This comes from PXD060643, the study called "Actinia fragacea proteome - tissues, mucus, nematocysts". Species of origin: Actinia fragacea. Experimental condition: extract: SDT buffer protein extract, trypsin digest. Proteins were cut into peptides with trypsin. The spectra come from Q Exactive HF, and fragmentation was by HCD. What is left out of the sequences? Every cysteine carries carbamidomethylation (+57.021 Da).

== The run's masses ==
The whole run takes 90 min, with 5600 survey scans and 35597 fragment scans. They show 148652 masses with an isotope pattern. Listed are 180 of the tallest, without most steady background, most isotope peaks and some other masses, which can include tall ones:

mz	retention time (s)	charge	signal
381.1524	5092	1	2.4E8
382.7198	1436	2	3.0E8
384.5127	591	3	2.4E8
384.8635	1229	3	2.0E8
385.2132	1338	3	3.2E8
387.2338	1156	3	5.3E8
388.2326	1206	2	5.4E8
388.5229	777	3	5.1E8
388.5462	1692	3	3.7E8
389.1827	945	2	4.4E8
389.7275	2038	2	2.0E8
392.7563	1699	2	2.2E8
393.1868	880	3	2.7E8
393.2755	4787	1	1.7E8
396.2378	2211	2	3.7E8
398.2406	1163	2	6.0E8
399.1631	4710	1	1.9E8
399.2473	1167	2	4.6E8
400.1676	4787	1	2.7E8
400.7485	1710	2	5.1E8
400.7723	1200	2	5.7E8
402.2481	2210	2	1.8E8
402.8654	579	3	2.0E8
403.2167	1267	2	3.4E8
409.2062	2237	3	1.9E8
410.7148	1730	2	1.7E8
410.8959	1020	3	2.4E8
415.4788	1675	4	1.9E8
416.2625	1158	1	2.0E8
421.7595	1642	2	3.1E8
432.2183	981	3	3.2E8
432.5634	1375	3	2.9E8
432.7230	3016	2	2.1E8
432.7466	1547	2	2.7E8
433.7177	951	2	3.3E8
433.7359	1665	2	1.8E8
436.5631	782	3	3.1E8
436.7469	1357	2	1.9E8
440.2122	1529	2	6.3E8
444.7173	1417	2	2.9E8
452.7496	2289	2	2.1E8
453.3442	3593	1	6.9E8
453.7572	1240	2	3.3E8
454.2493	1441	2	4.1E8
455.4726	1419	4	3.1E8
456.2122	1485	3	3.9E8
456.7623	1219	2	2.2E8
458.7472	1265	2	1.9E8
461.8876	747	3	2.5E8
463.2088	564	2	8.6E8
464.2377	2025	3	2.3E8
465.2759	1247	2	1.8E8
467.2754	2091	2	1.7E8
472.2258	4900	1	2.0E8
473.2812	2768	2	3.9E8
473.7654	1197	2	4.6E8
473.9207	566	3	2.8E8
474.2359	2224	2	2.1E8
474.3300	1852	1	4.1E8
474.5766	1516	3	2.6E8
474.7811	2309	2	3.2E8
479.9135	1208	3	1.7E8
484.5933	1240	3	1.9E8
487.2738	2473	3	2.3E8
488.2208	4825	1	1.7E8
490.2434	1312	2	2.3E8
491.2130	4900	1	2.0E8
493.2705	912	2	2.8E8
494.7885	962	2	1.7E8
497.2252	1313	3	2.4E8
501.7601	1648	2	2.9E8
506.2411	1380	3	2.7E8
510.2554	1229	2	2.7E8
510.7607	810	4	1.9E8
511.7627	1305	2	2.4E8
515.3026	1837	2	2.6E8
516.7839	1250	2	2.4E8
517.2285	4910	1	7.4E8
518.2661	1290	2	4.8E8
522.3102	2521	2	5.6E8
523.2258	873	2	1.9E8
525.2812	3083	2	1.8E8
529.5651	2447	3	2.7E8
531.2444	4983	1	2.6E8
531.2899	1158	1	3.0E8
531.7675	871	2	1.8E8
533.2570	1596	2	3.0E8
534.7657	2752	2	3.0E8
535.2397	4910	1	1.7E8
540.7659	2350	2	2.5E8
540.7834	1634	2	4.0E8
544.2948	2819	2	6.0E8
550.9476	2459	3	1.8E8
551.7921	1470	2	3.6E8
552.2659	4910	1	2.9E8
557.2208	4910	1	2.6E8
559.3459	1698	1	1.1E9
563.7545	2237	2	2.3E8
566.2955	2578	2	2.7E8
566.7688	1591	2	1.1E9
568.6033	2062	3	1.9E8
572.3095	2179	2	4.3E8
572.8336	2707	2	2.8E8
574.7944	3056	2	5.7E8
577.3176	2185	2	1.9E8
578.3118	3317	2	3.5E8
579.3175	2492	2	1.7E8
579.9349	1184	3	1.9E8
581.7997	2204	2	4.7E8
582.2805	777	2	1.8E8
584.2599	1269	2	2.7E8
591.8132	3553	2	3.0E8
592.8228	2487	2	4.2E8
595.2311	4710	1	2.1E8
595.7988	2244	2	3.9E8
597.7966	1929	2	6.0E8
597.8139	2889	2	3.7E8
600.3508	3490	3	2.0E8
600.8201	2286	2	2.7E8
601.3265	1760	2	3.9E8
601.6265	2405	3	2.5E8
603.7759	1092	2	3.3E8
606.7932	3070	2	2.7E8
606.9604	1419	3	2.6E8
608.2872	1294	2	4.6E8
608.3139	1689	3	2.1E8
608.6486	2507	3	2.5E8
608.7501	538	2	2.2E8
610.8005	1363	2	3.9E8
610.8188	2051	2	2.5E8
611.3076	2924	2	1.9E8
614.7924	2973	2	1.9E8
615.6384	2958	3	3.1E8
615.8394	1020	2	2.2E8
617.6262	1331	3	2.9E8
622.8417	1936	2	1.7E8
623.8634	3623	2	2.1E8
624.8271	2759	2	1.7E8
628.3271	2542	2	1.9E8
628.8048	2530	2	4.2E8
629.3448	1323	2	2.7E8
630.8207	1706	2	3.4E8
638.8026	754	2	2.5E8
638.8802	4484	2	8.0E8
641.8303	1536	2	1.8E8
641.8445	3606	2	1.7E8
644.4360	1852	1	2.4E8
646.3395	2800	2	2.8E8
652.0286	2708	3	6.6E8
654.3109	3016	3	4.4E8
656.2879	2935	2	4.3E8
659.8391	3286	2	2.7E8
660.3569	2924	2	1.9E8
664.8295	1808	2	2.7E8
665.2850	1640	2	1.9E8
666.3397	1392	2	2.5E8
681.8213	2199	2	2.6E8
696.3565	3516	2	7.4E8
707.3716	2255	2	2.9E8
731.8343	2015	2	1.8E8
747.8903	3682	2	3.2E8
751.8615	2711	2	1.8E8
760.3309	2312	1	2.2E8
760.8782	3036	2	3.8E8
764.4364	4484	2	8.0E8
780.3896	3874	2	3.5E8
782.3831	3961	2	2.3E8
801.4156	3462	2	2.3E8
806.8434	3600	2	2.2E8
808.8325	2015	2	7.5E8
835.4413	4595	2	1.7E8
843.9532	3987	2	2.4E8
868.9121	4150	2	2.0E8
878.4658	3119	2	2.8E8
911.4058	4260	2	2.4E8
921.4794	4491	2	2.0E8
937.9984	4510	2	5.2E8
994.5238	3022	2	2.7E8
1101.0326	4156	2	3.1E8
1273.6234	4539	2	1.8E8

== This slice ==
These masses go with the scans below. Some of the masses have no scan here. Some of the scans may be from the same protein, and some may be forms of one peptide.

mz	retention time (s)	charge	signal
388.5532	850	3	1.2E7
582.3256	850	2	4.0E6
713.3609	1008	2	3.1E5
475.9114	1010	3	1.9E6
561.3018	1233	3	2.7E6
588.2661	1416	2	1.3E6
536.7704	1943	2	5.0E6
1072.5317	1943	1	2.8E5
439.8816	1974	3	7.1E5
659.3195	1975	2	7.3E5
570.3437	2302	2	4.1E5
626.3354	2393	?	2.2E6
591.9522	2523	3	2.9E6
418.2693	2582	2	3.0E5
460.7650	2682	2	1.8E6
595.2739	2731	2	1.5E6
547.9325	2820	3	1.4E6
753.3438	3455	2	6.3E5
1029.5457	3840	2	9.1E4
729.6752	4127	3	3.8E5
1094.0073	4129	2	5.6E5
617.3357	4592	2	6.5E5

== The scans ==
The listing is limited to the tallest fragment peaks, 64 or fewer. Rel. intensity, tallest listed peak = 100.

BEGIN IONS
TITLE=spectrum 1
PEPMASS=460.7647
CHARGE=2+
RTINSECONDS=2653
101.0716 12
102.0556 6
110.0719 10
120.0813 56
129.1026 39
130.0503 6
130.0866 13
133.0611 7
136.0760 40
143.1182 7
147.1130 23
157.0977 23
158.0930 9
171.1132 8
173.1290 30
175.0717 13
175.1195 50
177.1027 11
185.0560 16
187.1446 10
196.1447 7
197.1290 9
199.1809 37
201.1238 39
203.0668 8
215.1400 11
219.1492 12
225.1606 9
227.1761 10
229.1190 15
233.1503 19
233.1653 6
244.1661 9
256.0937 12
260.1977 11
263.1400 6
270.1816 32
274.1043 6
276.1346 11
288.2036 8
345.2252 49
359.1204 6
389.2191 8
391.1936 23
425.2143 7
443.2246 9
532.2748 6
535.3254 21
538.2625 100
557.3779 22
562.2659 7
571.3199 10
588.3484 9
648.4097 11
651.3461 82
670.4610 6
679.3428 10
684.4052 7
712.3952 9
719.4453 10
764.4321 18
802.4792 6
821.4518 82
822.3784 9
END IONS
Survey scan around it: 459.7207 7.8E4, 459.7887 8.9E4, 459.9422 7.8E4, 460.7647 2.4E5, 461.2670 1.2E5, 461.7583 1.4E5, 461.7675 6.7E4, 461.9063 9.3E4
Annotated peaks: 175.1195 (y1 +R), 391.1936 (y3 +SE), 538.2625 (y4 +F), 651.3461 (y5 +L), 764.4321 (y6 +L), 821.4518 (y7 +G), 157.0977 (b2 +VG), 270.1816 (b3 +L), 158.0930 (y1-17), 129.1026 (a2), 143.1182 (internal GL-28), 171.1132 (internal GL), 199.1809 (internal LL-28), 227.1761 (internal LL), 102.0556 (imm(E)), 120.0813 (imm(F))
Plausible peptides:
1. VGLLFSER	99%
From: Protein BCCIP homolog (LOC116287117, A0A6P8H1U0, Actinia tenebrosa)

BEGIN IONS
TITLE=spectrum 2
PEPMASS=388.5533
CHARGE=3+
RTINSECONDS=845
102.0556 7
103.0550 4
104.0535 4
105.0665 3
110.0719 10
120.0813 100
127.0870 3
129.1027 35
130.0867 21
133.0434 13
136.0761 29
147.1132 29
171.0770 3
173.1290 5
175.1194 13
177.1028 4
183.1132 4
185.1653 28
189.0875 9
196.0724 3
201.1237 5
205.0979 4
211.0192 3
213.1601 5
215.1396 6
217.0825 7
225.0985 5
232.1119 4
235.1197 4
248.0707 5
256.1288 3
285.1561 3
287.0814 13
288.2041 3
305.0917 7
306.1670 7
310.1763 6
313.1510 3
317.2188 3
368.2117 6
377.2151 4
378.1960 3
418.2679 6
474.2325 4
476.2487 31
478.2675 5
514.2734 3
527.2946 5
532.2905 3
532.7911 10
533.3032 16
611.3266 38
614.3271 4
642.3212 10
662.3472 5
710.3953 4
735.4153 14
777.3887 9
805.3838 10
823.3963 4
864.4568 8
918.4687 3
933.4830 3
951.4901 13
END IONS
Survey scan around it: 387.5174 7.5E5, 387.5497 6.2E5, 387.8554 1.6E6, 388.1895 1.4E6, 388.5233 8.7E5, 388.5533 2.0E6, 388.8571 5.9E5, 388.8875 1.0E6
Annotated peaks: 147.1132 (y1 +K), 310.1763 (y2 +Y), 478.2675 (y4 +PA), 735.4153 (y6 +TR), 368.2117 (y6^2), 864.4568 (y7 +E), 951.4901 (y8 +S), 476.2487 (y8^2), 532.7911 (y9^2 +L), 213.1601 (b2 +VL), 129.1027 (y1-18), 130.0867 (y1-17), 933.4830 (y8-18), 185.1653 (a2), 474.2325 (internal SETR), 102.0556 (imm(E)), 136.0761 (imm(Y))
Plausible peptides:
1. VLSETRPAYK	99%
From: Aminopeptidase (LOC116295370, A0A6P8I2F1, Actinia tenebrosa)

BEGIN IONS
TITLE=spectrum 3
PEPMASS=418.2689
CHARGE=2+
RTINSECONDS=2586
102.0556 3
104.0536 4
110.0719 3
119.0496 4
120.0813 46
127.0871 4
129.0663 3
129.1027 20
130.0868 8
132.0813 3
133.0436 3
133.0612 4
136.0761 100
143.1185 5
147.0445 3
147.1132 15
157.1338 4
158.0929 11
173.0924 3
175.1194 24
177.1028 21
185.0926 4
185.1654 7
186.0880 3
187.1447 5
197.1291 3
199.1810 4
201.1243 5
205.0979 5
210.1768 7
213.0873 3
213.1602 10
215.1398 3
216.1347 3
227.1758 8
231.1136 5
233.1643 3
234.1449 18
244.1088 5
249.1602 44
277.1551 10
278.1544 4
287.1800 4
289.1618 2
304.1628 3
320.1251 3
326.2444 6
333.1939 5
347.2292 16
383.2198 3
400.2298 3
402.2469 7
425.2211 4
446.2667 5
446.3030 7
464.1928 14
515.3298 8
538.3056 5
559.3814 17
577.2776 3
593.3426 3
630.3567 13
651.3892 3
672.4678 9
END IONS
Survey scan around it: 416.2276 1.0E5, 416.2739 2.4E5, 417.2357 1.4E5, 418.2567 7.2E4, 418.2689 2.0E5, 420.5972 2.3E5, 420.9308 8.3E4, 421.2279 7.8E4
Annotated peaks: 147.1132 (y1 +K), 234.1449 (y2 +S), 347.2292 (y3 +L), 446.3030 (y4 +V), 559.3814 (y5 +L), 672.4678 (y6 +L), 277.1551 (b2 +YL), 129.1027 (y1-18), 130.0868 (y1-17), 216.1347 (y2-18), 215.1398 (y4-17^2), 249.1602 (a2), 185.1654 (internal LV-28), 199.1810 (internal LL-28), 201.1243 (internal LS), 213.1602 (internal LV), 227.1758 (internal LL), 326.2444 (internal LLV), 136.0761 (imm(Y))
Plausible peptides:
1. YLLVLSK	95%
From: Protein BCCIP homolog (LOC116287117, A0A6P8H1U0, Actinia tenebrosa)

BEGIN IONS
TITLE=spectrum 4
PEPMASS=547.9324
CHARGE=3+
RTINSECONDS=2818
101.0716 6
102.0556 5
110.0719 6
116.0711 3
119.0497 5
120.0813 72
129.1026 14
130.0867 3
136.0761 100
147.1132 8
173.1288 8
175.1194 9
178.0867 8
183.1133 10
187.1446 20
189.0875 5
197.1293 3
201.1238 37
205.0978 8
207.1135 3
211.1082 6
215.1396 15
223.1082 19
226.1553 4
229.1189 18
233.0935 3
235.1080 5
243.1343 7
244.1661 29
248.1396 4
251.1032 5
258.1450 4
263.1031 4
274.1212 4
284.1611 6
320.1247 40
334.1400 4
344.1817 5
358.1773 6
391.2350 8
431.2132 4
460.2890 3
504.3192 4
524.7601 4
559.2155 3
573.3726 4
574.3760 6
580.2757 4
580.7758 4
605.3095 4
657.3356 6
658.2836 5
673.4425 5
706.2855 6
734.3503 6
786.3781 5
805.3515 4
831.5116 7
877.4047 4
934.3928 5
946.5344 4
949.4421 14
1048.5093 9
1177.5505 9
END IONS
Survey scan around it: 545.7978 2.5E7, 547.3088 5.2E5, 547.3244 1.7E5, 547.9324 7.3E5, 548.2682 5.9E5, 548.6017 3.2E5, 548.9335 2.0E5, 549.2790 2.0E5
Annotated peaks: 147.1132 (y1 +K), 244.1661 (y2 +P), 391.2350 (y3 +F), 657.3356 (y5 +HE), 786.3781 (y6 +E), 949.4421 (y7 +Y), 1048.5093 (y8 +V), 524.7601 (y8^2), 1177.5505 (y9 +E), 251.1032 (b2 +YS), 129.1026 (y1-18), 130.0867 (y1-17), 226.1553 (y2-18), 580.2757 (y9-18^2), 233.0935 (b2-18), 334.1400 (b3-18), 223.1082 (a2), 187.1446 (internal TL-28), 189.0875 (internal ST), 197.1293 (internal TL-18), 201.1238 (internal EV-28), 211.1082 (internal EV-18), 215.1396 (internal TL), 229.1189 (internal EV), 243.1343 (internal LE), 344.1817 (internal TLE), 431.2132 (internal STLE), 559.2155 (internal YEHE), 102.0556 (imm(E)), 110.0719 (imm(H)), 120.0813 (imm(F)), 136.0761 (imm(Y)), 580.7758 (y9-18^2 isotope)
Plausible peptides:
1. YSTLEVYEHEFPK	99%
From: receptor protein-tyrosine kinase (LOC116297618, A0A6P8I1S7, Actinia tenebrosa)

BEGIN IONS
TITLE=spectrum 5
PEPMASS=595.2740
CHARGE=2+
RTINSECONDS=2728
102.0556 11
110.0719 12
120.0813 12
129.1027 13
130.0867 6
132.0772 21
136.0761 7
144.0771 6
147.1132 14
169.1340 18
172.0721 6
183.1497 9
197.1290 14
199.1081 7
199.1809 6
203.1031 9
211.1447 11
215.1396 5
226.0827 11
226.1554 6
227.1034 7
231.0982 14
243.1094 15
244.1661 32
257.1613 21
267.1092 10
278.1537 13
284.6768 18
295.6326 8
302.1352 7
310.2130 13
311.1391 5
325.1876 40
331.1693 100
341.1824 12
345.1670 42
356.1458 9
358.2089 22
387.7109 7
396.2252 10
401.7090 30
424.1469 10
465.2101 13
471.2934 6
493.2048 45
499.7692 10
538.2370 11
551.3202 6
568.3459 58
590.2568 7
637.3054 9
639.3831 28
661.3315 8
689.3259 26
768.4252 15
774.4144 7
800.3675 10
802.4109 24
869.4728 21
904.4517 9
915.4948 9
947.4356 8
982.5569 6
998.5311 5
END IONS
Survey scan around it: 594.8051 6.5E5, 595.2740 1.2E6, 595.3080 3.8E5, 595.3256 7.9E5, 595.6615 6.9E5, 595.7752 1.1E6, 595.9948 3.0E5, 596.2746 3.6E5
Annotated peaks: 147.1132 (y1 +K), 278.1537 (y2 +M), 538.2370 (y4 +ME), 637.3054 (y5 +V), 800.3675 (y6 +Y), 947.4356 (y7 +F), 243.1094 (b2 +NQ), 129.1027 (y1-18), 130.0867 (y1-17), 226.0827 (b2-17), 102.0556 (imm(E)), 120.0813 (imm(F)), 136.0761 (imm(Y))
Plausible peptides:
1. NQFYVMEMK	90%
From: Aminopeptidase (LOC116295370, A0A6P8I2F1, Actinia tenebrosa)

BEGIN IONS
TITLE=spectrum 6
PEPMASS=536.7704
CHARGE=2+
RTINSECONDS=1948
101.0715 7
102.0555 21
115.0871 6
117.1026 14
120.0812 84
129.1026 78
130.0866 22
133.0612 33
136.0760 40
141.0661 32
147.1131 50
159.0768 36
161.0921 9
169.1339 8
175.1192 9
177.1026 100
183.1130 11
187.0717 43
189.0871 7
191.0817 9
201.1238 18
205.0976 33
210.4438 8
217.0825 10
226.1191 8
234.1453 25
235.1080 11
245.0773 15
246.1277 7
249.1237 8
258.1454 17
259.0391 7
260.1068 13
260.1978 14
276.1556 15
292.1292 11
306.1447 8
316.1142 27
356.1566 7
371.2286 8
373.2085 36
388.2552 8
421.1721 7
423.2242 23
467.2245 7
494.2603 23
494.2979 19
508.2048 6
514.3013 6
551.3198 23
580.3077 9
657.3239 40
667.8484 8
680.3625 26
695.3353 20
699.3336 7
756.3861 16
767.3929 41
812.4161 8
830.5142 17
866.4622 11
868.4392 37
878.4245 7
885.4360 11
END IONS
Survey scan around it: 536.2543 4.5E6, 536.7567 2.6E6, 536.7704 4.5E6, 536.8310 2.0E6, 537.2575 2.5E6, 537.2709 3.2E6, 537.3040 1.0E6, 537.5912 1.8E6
Annotated peaks: 147.1131 (y1 +K), 260.1978 (y2 +L), 388.2552 (y3 +Q), 551.3198 (y4 +Y), 680.3625 (y5 +E), 767.3929 (y6 +S), 868.4392 (y7 +T), 205.0976 (b2 +GF), 306.1447 (b3 +T), 129.1026 (y1-18), 130.0866 (y1-17), 371.2286 (y3-17), 177.1026 (a2), 421.1721 (internal EYQ), 508.2048 (internal SEYQ), 101.0715 (imm(Q)), 102.0555 (imm(E)), 120.0812 (imm(F)), 136.0760 (imm(Y))
Plausible peptides:
1. GFTSEYQLK	99%
From: Aminopeptidase (LOC116295370, A0A6P8I2F1, Actinia tenebrosa)
Another precursor seems to contribute: ADEVYAFEK (2+, m/z 536.25): 187.0717 (b2), 276.1556 (y2), 316.1142 (b3), 423.2242 (y3), 494.2603 (y4), 657.3239 (y5), 885.4360 (y7)

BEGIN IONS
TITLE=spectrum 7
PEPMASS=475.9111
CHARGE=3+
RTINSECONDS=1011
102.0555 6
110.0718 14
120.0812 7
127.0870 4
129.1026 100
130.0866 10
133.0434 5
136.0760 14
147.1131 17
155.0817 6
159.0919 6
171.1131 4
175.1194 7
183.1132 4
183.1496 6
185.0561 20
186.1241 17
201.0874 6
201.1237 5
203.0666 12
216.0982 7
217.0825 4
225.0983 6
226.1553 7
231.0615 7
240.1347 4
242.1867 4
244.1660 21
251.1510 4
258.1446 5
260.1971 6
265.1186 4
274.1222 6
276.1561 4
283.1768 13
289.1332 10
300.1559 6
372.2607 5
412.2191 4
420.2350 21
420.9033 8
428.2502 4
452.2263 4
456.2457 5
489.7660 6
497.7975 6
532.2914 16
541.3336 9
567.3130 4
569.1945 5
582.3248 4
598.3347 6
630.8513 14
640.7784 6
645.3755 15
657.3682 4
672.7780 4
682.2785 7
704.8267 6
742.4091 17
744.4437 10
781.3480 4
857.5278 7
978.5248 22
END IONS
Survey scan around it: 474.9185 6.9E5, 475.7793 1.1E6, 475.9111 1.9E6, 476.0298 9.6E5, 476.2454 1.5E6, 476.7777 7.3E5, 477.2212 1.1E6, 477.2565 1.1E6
Annotated peaks: 147.1131 (y1 +K), 244.1660 (y2 +P), 372.2607 (y3 +K), 532.2914 (y4 +C), 645.3755 (y5 +I), 744.4437 (y6 +V), 857.5278 (y7 +L), 497.7975 (y8^2 +H), 598.3347 (y10^2 +NS), 231.0615 (b2 +DD), 569.1945 (b5 +NSH), 682.2785 (b6 +L), 781.3480 (b7 +V), 129.1026 (y1-18), 130.0866 (y1-17), 226.1553 (y2-18), 203.0666 (a2), 452.2263 (internal NSHL), 110.0718 (imm(H)), 133.0434 (imm(C(cam)))
Plausible peptides:
1. DDNSHLVICKPK	99%
From: receptor protein-tyrosine kinase (LOC116297618, A0A6P8I1S7, Actinia tenebrosa)

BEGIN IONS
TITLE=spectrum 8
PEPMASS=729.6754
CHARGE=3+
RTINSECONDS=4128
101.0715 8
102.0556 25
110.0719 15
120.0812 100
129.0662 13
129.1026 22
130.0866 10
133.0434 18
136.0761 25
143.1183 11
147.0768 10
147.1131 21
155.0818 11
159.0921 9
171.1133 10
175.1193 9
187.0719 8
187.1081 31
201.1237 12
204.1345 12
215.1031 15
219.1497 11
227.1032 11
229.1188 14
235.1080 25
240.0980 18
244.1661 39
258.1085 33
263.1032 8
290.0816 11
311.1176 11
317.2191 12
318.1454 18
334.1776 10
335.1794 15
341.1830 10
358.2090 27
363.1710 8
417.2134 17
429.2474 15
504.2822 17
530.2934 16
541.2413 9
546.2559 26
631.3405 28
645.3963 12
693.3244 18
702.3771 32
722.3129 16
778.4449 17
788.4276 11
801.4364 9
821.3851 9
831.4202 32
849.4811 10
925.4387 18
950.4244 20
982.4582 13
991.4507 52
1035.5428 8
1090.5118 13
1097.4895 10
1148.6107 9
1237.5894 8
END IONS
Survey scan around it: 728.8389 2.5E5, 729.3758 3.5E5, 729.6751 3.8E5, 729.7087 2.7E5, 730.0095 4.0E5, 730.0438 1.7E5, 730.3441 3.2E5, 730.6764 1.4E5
Annotated peaks: 147.1131 (y1 +K), 244.1661 (y2 +P), 358.2090 (y3 +N), 429.2474 (y4 +A), 530.2934 (y5 +T), 631.3405 (y6 +T), 702.3771 (y7 +A), 831.4202 (y8 +E), 991.4507 (y9 +C), 1090.5118 (y10 +V), 1237.5894 (y11 +F), 258.1085 (b2 +EQ), 722.3129 (b6), 821.3851 (b7 +V), 950.4244 (b8 +E), 1097.4895 (b9 +F), 129.1026 (y1-18), 130.0866 (y1-17), 341.1830 (y3-17), 240.0980 (b2-18), 541.2413 (b5-18), 102.0556 (a1), 155.0818 (internal PG), 201.1237 (internal VE-28), 229.1188 (internal VE), 290.0816 (internal CE), 318.1454 (internal PGY), 417.2134 (internal PGYV), 546.2559 (internal PGYVE), 693.3244 (internal PGYVEF), 101.0715 (imm(Q)), 120.0812 (imm(F)), 133.0434 (imm(C(cam))), 136.0761 (imm(Y))
Plausible peptides:
1. EQFPGYVEFVCEATTANPK	99%
From: receptor protein-tyrosine kinase (LOC116297618, A0A6P8I1S7, Actinia tenebrosa)

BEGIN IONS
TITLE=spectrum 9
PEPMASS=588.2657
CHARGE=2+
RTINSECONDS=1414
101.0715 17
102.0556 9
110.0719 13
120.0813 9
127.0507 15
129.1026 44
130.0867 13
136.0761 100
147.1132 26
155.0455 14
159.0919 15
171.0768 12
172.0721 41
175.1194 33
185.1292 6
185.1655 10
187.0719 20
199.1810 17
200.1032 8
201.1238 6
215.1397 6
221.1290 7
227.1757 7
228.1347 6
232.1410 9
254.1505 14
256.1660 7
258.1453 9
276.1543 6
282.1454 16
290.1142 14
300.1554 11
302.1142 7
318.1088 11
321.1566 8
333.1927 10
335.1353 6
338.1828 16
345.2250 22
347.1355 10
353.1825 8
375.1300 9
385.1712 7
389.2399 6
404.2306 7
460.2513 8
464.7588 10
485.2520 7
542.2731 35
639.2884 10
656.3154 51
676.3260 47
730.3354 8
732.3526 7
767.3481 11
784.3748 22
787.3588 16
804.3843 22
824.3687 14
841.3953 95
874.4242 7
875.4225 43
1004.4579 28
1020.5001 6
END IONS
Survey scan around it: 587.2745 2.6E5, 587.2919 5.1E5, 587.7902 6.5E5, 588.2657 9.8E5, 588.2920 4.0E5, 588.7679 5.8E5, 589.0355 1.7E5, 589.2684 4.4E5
Annotated peaks: 175.1194 (y1 +R), 338.1828 (y2 +Y), 485.2520 (y3 +F), 542.2731 (y4 +G), 656.3154 (y5 +N), 784.3748 (y6 +Q), 841.3953 (y7 +G), 1004.4579 (y8 +Y), 172.0721 (b2 +GN), 335.1353 (b3 +Y), 321.1566 (y2-17), 639.2884 (y5-17), 767.3481 (y6-17), 824.3687 (y7-17), 155.0455 (b2-17), 318.1088 (b3-17), 375.1300 (b4-17), 101.0715 (imm(Q)), 120.0813 (imm(F)), 136.0761 (imm(Y))
Plausible peptides:
1. GNYGQNGFYR	99%
From: Aminopeptidase (LOC116295370, A0A6P8I2F1, Actinia tenebrosa)
Another precursor seems to contribute: EGIAQSEDIGR (2+, m/z 587.79): 187.0719 (b2), 232.1410 (y2), 300.1554 (b3), 345.2250 (y3), 460.2513 (y4), 676.3260 (y6), 804.3843 (y7), 875.4225 (y8)

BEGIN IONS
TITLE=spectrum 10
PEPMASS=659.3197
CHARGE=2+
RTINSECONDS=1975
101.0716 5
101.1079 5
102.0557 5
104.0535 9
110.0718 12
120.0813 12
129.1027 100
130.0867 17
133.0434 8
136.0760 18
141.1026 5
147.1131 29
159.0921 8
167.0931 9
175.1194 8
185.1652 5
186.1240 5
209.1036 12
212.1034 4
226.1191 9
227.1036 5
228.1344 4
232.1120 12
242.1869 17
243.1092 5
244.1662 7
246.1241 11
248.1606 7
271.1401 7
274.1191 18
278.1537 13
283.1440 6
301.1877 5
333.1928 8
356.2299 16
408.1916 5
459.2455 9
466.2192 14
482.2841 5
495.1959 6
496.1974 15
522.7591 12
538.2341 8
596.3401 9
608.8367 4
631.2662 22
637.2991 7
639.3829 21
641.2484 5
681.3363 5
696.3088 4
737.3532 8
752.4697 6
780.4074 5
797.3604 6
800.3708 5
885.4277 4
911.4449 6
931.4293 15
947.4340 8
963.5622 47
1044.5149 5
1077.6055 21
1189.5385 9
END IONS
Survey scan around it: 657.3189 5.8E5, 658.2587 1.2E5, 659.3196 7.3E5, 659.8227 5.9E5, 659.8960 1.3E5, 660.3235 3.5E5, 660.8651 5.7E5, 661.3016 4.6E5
Compared with scan 5, the neutral mass is about 128.09 Da heavier. Shared peaks include scan 5's y1, y2, y4, y5, y6 and y7.
Annotated peaks: 147.1131 (y1 +K), 278.1537 (y2 +M), 538.2341 (y4 +ME), 637.2991 (y5 +V), 800.3708 (y6 +Y), 947.4340 (y7 +F), 1189.5385 (y9 +NQ), 681.3363 (b5), 780.4074 (b6 +V), 911.4449 (b7 +M), 129.1027 (y1-18), 130.0867 (y1-17), 226.1191 (b2-17), 101.1079 (a1), 101.0716 (imm(Q)), 102.0557 (imm(E)), 104.0535 (imm(M)), 120.0813 (imm(F)), 136.0760 (imm(Y))
Plausible peptides:
1. KNQFYVMEMK	99%
From: Aminopeptidase (LOC116295370, A0A6P8I2F1, Actinia tenebrosa)

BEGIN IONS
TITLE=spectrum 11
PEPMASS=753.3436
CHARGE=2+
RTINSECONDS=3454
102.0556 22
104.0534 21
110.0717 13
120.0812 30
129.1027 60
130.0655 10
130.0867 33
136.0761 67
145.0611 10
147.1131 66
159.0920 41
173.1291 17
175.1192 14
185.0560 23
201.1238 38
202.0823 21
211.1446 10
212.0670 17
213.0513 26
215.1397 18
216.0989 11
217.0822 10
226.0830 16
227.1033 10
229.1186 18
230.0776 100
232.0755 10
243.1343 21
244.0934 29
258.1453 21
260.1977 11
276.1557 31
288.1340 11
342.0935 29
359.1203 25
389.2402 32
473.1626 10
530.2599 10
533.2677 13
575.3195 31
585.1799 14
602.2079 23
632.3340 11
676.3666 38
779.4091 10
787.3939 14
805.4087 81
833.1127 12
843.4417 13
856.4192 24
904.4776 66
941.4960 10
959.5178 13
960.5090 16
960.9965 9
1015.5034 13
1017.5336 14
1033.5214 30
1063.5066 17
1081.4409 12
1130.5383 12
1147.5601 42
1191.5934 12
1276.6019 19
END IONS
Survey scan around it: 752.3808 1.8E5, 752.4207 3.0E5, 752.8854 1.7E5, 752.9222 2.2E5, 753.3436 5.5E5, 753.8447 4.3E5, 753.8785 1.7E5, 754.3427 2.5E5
Annotated peaks: 147.1131 (y1 +K), 276.1557 (y2 +E), 389.2402 (y3 +L), 575.3195 (y4 +W), 676.3666 (y5 +T), 805.4087 (y6 +E), 904.4776 (y7 +V), 1033.5214 (y8 +E), 1147.5601 (y9 +N), 1276.6019 (y10 +E), 230.0776 (b2 +DN), 359.1203 (b3 +E), 473.1626 (b4 +N), 602.2079 (b5 +E), 129.1027 (y1-18), 130.0867 (y1-17), 258.1453 (y2-18), 787.3939 (y6-18), 1015.5034 (y8-18), 1130.5383 (y9-17), 212.0670 (b2-18), 213.0513 (b2-17), 342.0935 (b3-17), 585.1799 (b5-17), 202.0823 (a2), 201.1238 (internal EV-28), 215.1397 (internal LE-28), 216.0989 (internal NE-28), 226.0830 (internal NE-18), 229.1186 (internal EV), 243.1343 (internal LE), 244.0934 (internal NE), 288.1340 (internal TW), 530.2599 (internal ETWL), 102.0556 (imm(E)), 159.0920 (imm(W))
Plausible peptides:
1. DNENEVETWLEK	99%
From: Aminopeptidase (LOC116295370, A0A6P8I2F1, Actinia tenebrosa)

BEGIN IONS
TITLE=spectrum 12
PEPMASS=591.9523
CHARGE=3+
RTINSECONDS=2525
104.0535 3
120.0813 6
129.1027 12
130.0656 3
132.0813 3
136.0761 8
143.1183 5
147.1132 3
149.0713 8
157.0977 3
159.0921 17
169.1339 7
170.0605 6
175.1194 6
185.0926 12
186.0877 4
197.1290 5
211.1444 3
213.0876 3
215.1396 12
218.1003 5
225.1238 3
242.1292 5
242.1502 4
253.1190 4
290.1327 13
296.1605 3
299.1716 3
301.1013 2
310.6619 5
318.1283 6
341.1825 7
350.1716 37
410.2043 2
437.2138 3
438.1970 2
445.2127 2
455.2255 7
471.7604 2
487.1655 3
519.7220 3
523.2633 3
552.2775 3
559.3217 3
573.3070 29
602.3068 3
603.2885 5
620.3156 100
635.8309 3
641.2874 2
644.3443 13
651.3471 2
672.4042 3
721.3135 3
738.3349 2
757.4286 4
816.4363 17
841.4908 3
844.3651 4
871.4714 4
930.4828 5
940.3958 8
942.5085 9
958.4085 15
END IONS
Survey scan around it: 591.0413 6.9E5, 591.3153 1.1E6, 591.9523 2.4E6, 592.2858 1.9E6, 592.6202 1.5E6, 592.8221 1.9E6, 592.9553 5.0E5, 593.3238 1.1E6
Annotated peaks: 175.1194 (y1 +R), 523.2633 (y4 +SNF), 620.3156 (y5 +P), 310.6619 (y5^2), 816.4363 (y7 +PV), 930.4828 (y8 +N), 635.8309 (y11^2 +PDK), 318.1283 (b2 +WM), 844.3651 (b7), 958.4085 (b8 +N), 602.3068 (y5-18), 603.2885 (y5-17), 940.3958 (b8-18), 519.7220 (b9-17^2), 290.1327 (a2), 157.0977 (internal PS-28), 169.1339 (internal PV-28), 185.0926 (internal PS), 197.1290 (internal PV), 213.0876 (internal DP), 341.1825 (internal PDK), 455.2255 (internal PDKN), 552.2775 (internal PDKNP), 651.3471 (internal PDKNPV), 104.0535 (imm(M)), 120.0813 (imm(F)), 159.0921 (imm(W))
Plausible peptides:
1. WMADPDKNPVPSNFR	99%
From: Aminopeptidase (LOC116295370, A0A6P8I2F1, Actinia tenebrosa)
Another precursor seems to contribute: EIANLAPPTMK (2+, m/z 592.82): 147.1132 (y1), 573.3070 (y5), 644.3443 (y6), 757.4286 (y7), 871.4714 (y8), 942.5085 (y9)

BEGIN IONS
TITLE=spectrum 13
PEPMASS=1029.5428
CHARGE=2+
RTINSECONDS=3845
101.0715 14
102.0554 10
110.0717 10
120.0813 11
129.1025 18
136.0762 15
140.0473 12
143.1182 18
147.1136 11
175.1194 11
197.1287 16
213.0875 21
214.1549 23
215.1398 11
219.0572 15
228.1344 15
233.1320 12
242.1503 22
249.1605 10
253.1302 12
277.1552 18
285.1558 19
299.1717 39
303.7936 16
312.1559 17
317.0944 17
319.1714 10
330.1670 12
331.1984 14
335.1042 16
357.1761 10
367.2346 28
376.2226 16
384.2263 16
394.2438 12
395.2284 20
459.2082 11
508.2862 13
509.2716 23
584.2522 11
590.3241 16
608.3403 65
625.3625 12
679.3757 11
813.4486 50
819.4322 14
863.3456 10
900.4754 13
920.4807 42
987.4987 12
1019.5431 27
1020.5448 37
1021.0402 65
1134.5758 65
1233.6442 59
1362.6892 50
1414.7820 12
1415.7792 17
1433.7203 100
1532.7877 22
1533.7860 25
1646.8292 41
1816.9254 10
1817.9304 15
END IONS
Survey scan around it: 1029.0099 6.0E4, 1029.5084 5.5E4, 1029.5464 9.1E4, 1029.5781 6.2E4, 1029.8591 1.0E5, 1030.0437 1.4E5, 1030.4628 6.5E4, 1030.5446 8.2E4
Annotated peaks: 175.1194 (y1 +R), 319.1714 (y3 +SG), 590.3241 (y6 +SAL), 819.4322 (y8 +TQ), 920.4807 (y9 +T), 1019.5431 (y10 +V), 1134.5758 (y11 +D), 1233.6442 (y12 +V), 1362.6892 (y13 +E), 1433.7203 (y14 +A), 1532.7877 (y15 +V), 1646.8292 (y16 +N), 1816.9254 (y18 +GI), 242.1503 (b2 +QL), 299.1717 (b3 +G), 625.3625 (b6 +INV), 394.2438 (b4-18), 395.2284 (b4-17), 508.2862 (b5-18), 509.2716 (b5-17), 608.3403 (b6-17), 679.3757 (b7-17), 101.0715 (a1), 214.1549 (a2), 1020.5448 (precursor-18^2), 1021.0402 (precursor-17^2), 228.1344 (internal IN), 285.1558 (internal GIN), 384.2263 (internal GINV), 102.0554 (imm(E)), 1533.7860 (y15 isotope), 1817.9304 (y18 isotope)
Plausible peptides:
1. QLGINVAEVDVTTQSALSGR	99%
From: Thioredoxin-related transmembrane protein 1-like (LOC116288119, A0A6P8HDK0, Actinia tenebrosa)

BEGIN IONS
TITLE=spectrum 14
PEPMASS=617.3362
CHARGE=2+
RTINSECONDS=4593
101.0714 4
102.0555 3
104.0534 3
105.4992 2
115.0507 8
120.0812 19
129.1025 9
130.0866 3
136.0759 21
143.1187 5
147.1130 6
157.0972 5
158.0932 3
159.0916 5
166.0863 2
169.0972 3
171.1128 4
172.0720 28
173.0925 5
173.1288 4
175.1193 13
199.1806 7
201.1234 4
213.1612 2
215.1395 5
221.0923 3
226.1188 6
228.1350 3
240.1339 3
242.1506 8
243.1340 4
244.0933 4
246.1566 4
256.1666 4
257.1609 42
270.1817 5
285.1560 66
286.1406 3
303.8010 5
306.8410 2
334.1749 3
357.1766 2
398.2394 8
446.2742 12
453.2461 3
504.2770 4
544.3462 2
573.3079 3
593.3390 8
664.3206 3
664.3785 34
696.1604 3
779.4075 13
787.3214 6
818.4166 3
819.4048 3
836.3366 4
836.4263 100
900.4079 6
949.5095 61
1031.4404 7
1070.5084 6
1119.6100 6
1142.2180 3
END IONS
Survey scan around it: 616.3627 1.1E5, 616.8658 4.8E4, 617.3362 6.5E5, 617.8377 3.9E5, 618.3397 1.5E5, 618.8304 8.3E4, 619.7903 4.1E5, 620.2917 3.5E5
Annotated peaks: 175.1193 (y1 +R), 246.1566 (y2 +A), 446.2742 (y4 +SL), 593.3390 (y5 +F), 664.3785 (y6 +A), 779.4075 (y7 +D), 836.4263 (y8 +G), 949.5095 (y9 +I), 1119.6100 (y11 +GL), 115.0507 (b1 +[Carbamyl]-A), 172.0720 (b2 +G), 285.1560 (b3 +L), 398.2394 (b4 +I), 158.0932 (y1-17), 818.4166 (y8-18), 819.4048 (y8-17), 257.1609 (a3), 143.1187 (internal GL-28), 171.1128 (internal GL), 173.1288 (internal SL-28), 201.1234 (internal SL), 244.0933 (internal GDA), 286.1406 (internal IGD), 357.1766 (internal IGDA), 120.0812 (imm(F))
Plausible peptides:
1. [Carbamyl]-AGLIGDAFSLAR	85%
From: Aminopeptidase (LOC116295370, A0A6P8I2F1, Actinia tenebrosa)

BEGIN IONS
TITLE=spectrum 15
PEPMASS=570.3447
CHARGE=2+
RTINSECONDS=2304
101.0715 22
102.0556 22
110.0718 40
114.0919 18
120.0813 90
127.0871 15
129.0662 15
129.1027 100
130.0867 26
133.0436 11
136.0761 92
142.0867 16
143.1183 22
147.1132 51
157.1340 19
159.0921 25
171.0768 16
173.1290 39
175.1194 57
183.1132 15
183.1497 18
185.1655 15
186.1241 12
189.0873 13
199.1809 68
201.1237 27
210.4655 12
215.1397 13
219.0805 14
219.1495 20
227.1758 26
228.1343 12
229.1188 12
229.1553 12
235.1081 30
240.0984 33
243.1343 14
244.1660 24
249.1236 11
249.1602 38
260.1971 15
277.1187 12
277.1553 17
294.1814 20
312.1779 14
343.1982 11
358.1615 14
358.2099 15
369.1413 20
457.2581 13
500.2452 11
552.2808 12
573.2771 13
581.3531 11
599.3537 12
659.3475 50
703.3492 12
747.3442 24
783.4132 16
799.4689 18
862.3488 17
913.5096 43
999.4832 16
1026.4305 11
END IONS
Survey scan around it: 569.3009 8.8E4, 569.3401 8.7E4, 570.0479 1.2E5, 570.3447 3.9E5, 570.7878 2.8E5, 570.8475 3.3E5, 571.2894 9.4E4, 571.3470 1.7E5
Annotated peaks: 147.1132 (y1 +K), 244.1660 (y2 +P), 358.2099 (y3 +N), 599.3537 (y5 +QL), 799.4689 (y7 +SI), 913.5096 (y8 +N), 457.2581 (y8^2), 227.1758 (b2 +IL), 129.1027 (y1-18), 130.0867 (y1-17), 199.1809 (a2), 101.0715 (imm(Q))
Plausible peptides:
1. ILNSIQLNPK	99%
From: receptor protein-tyrosine kinase (LOC116297618, A0A6P8I1S7, Actinia tenebrosa)

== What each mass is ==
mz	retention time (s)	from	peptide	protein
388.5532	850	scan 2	VLSETRPAYK	Aminopeptidase (A0A6P8I2F1)
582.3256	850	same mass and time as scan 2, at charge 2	VLSETRPAYK	Aminopeptidase (A0A6P8I2F1)
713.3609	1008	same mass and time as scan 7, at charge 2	DDNSHLVICKPK	receptor protein-tyrosine kinase (A0A6P8I1S7)
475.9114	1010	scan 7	DDNSHLVICKPK	receptor protein-tyrosine kinase (A0A6P8I1S7)
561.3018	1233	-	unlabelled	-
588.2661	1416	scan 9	GNYGQNGFYR	Aminopeptidase (A0A6P8I2F1)
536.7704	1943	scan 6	GFTSEYQLK	Aminopeptidase (A0A6P8I2F1)
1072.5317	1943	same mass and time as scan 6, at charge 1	GFTSEYQLK	Aminopeptidase (A0A6P8I2F1)
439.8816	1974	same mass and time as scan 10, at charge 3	KNQFYVMEMK	Aminopeptidase (A0A6P8I2F1)
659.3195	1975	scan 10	KNQFYVMEMK	Aminopeptidase (A0A6P8I2F1)
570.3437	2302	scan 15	ILNSIQLNPK	receptor protein-tyrosine kinase (A0A6P8I1S7)
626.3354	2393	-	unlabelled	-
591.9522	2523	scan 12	WMADPDKNPVPSNFR	Aminopeptidase (A0A6P8I2F1)
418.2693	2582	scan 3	YLLVLSK	Protein BCCIP homolog (A0A6P8H1U0)
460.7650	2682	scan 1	VGLLFSER	Protein BCCIP homolog (A0A6P8H1U0)
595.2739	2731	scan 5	NQFYVMEMK	Aminopeptidase (A0A6P8I2F1)
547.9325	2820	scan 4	YSTLEVYEHEFPK	receptor protein-tyrosine kinase (A0A6P8I1S7)
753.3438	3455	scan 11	DNENEVETWLEK	Aminopeptidase (A0A6P8I2F1)
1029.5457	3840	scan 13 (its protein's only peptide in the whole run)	QLGINVAEVDVTTQSALSGR	Thioredoxin-related transmembrane protein 1-like (A0A6P8HDK0) (rests on one peptide)
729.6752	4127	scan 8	EQFPGYVEFVCEATTANPK	receptor protein-tyrosine kinase (A0A6P8I1S7)
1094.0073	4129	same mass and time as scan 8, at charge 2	EQFPGYVEFVCEATTANPK	receptor protein-tyrosine kinase (A0A6P8I1S7)
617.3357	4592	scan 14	[Carbamyl]-AGLIGDAFSLAR	Aminopeptidase (A0A6P8I2F1)

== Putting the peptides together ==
- Scans 1 and 3: 2 peptides of Protein BCCIP homolog (LOC116287117, A0A6P8H1U0, Actinia tenebrosa). These scans cover residues 179-186 and 220-226 of its 324 residues.
- Scans 2, 5, 6, 9, 10, 11, 12 and 14: 8 peptides of Aminopeptidase (LOC116295370, A0A6P8I2F1, Actinia tenebrosa). These scans cover residues 175-184, 606-615, 643-654, 692-701, 761-775, 850-858 and 893-904 of its 912 residues.
- Scans 4, 7, 8 and 15: 4 peptides of receptor protein-tyrosine kinase (LOC116297618, A0A6P8I1S7, Actinia tenebrosa). These scans cover residues 226-238, 583-601, 643-654 and 792-801 of its 2972 residues.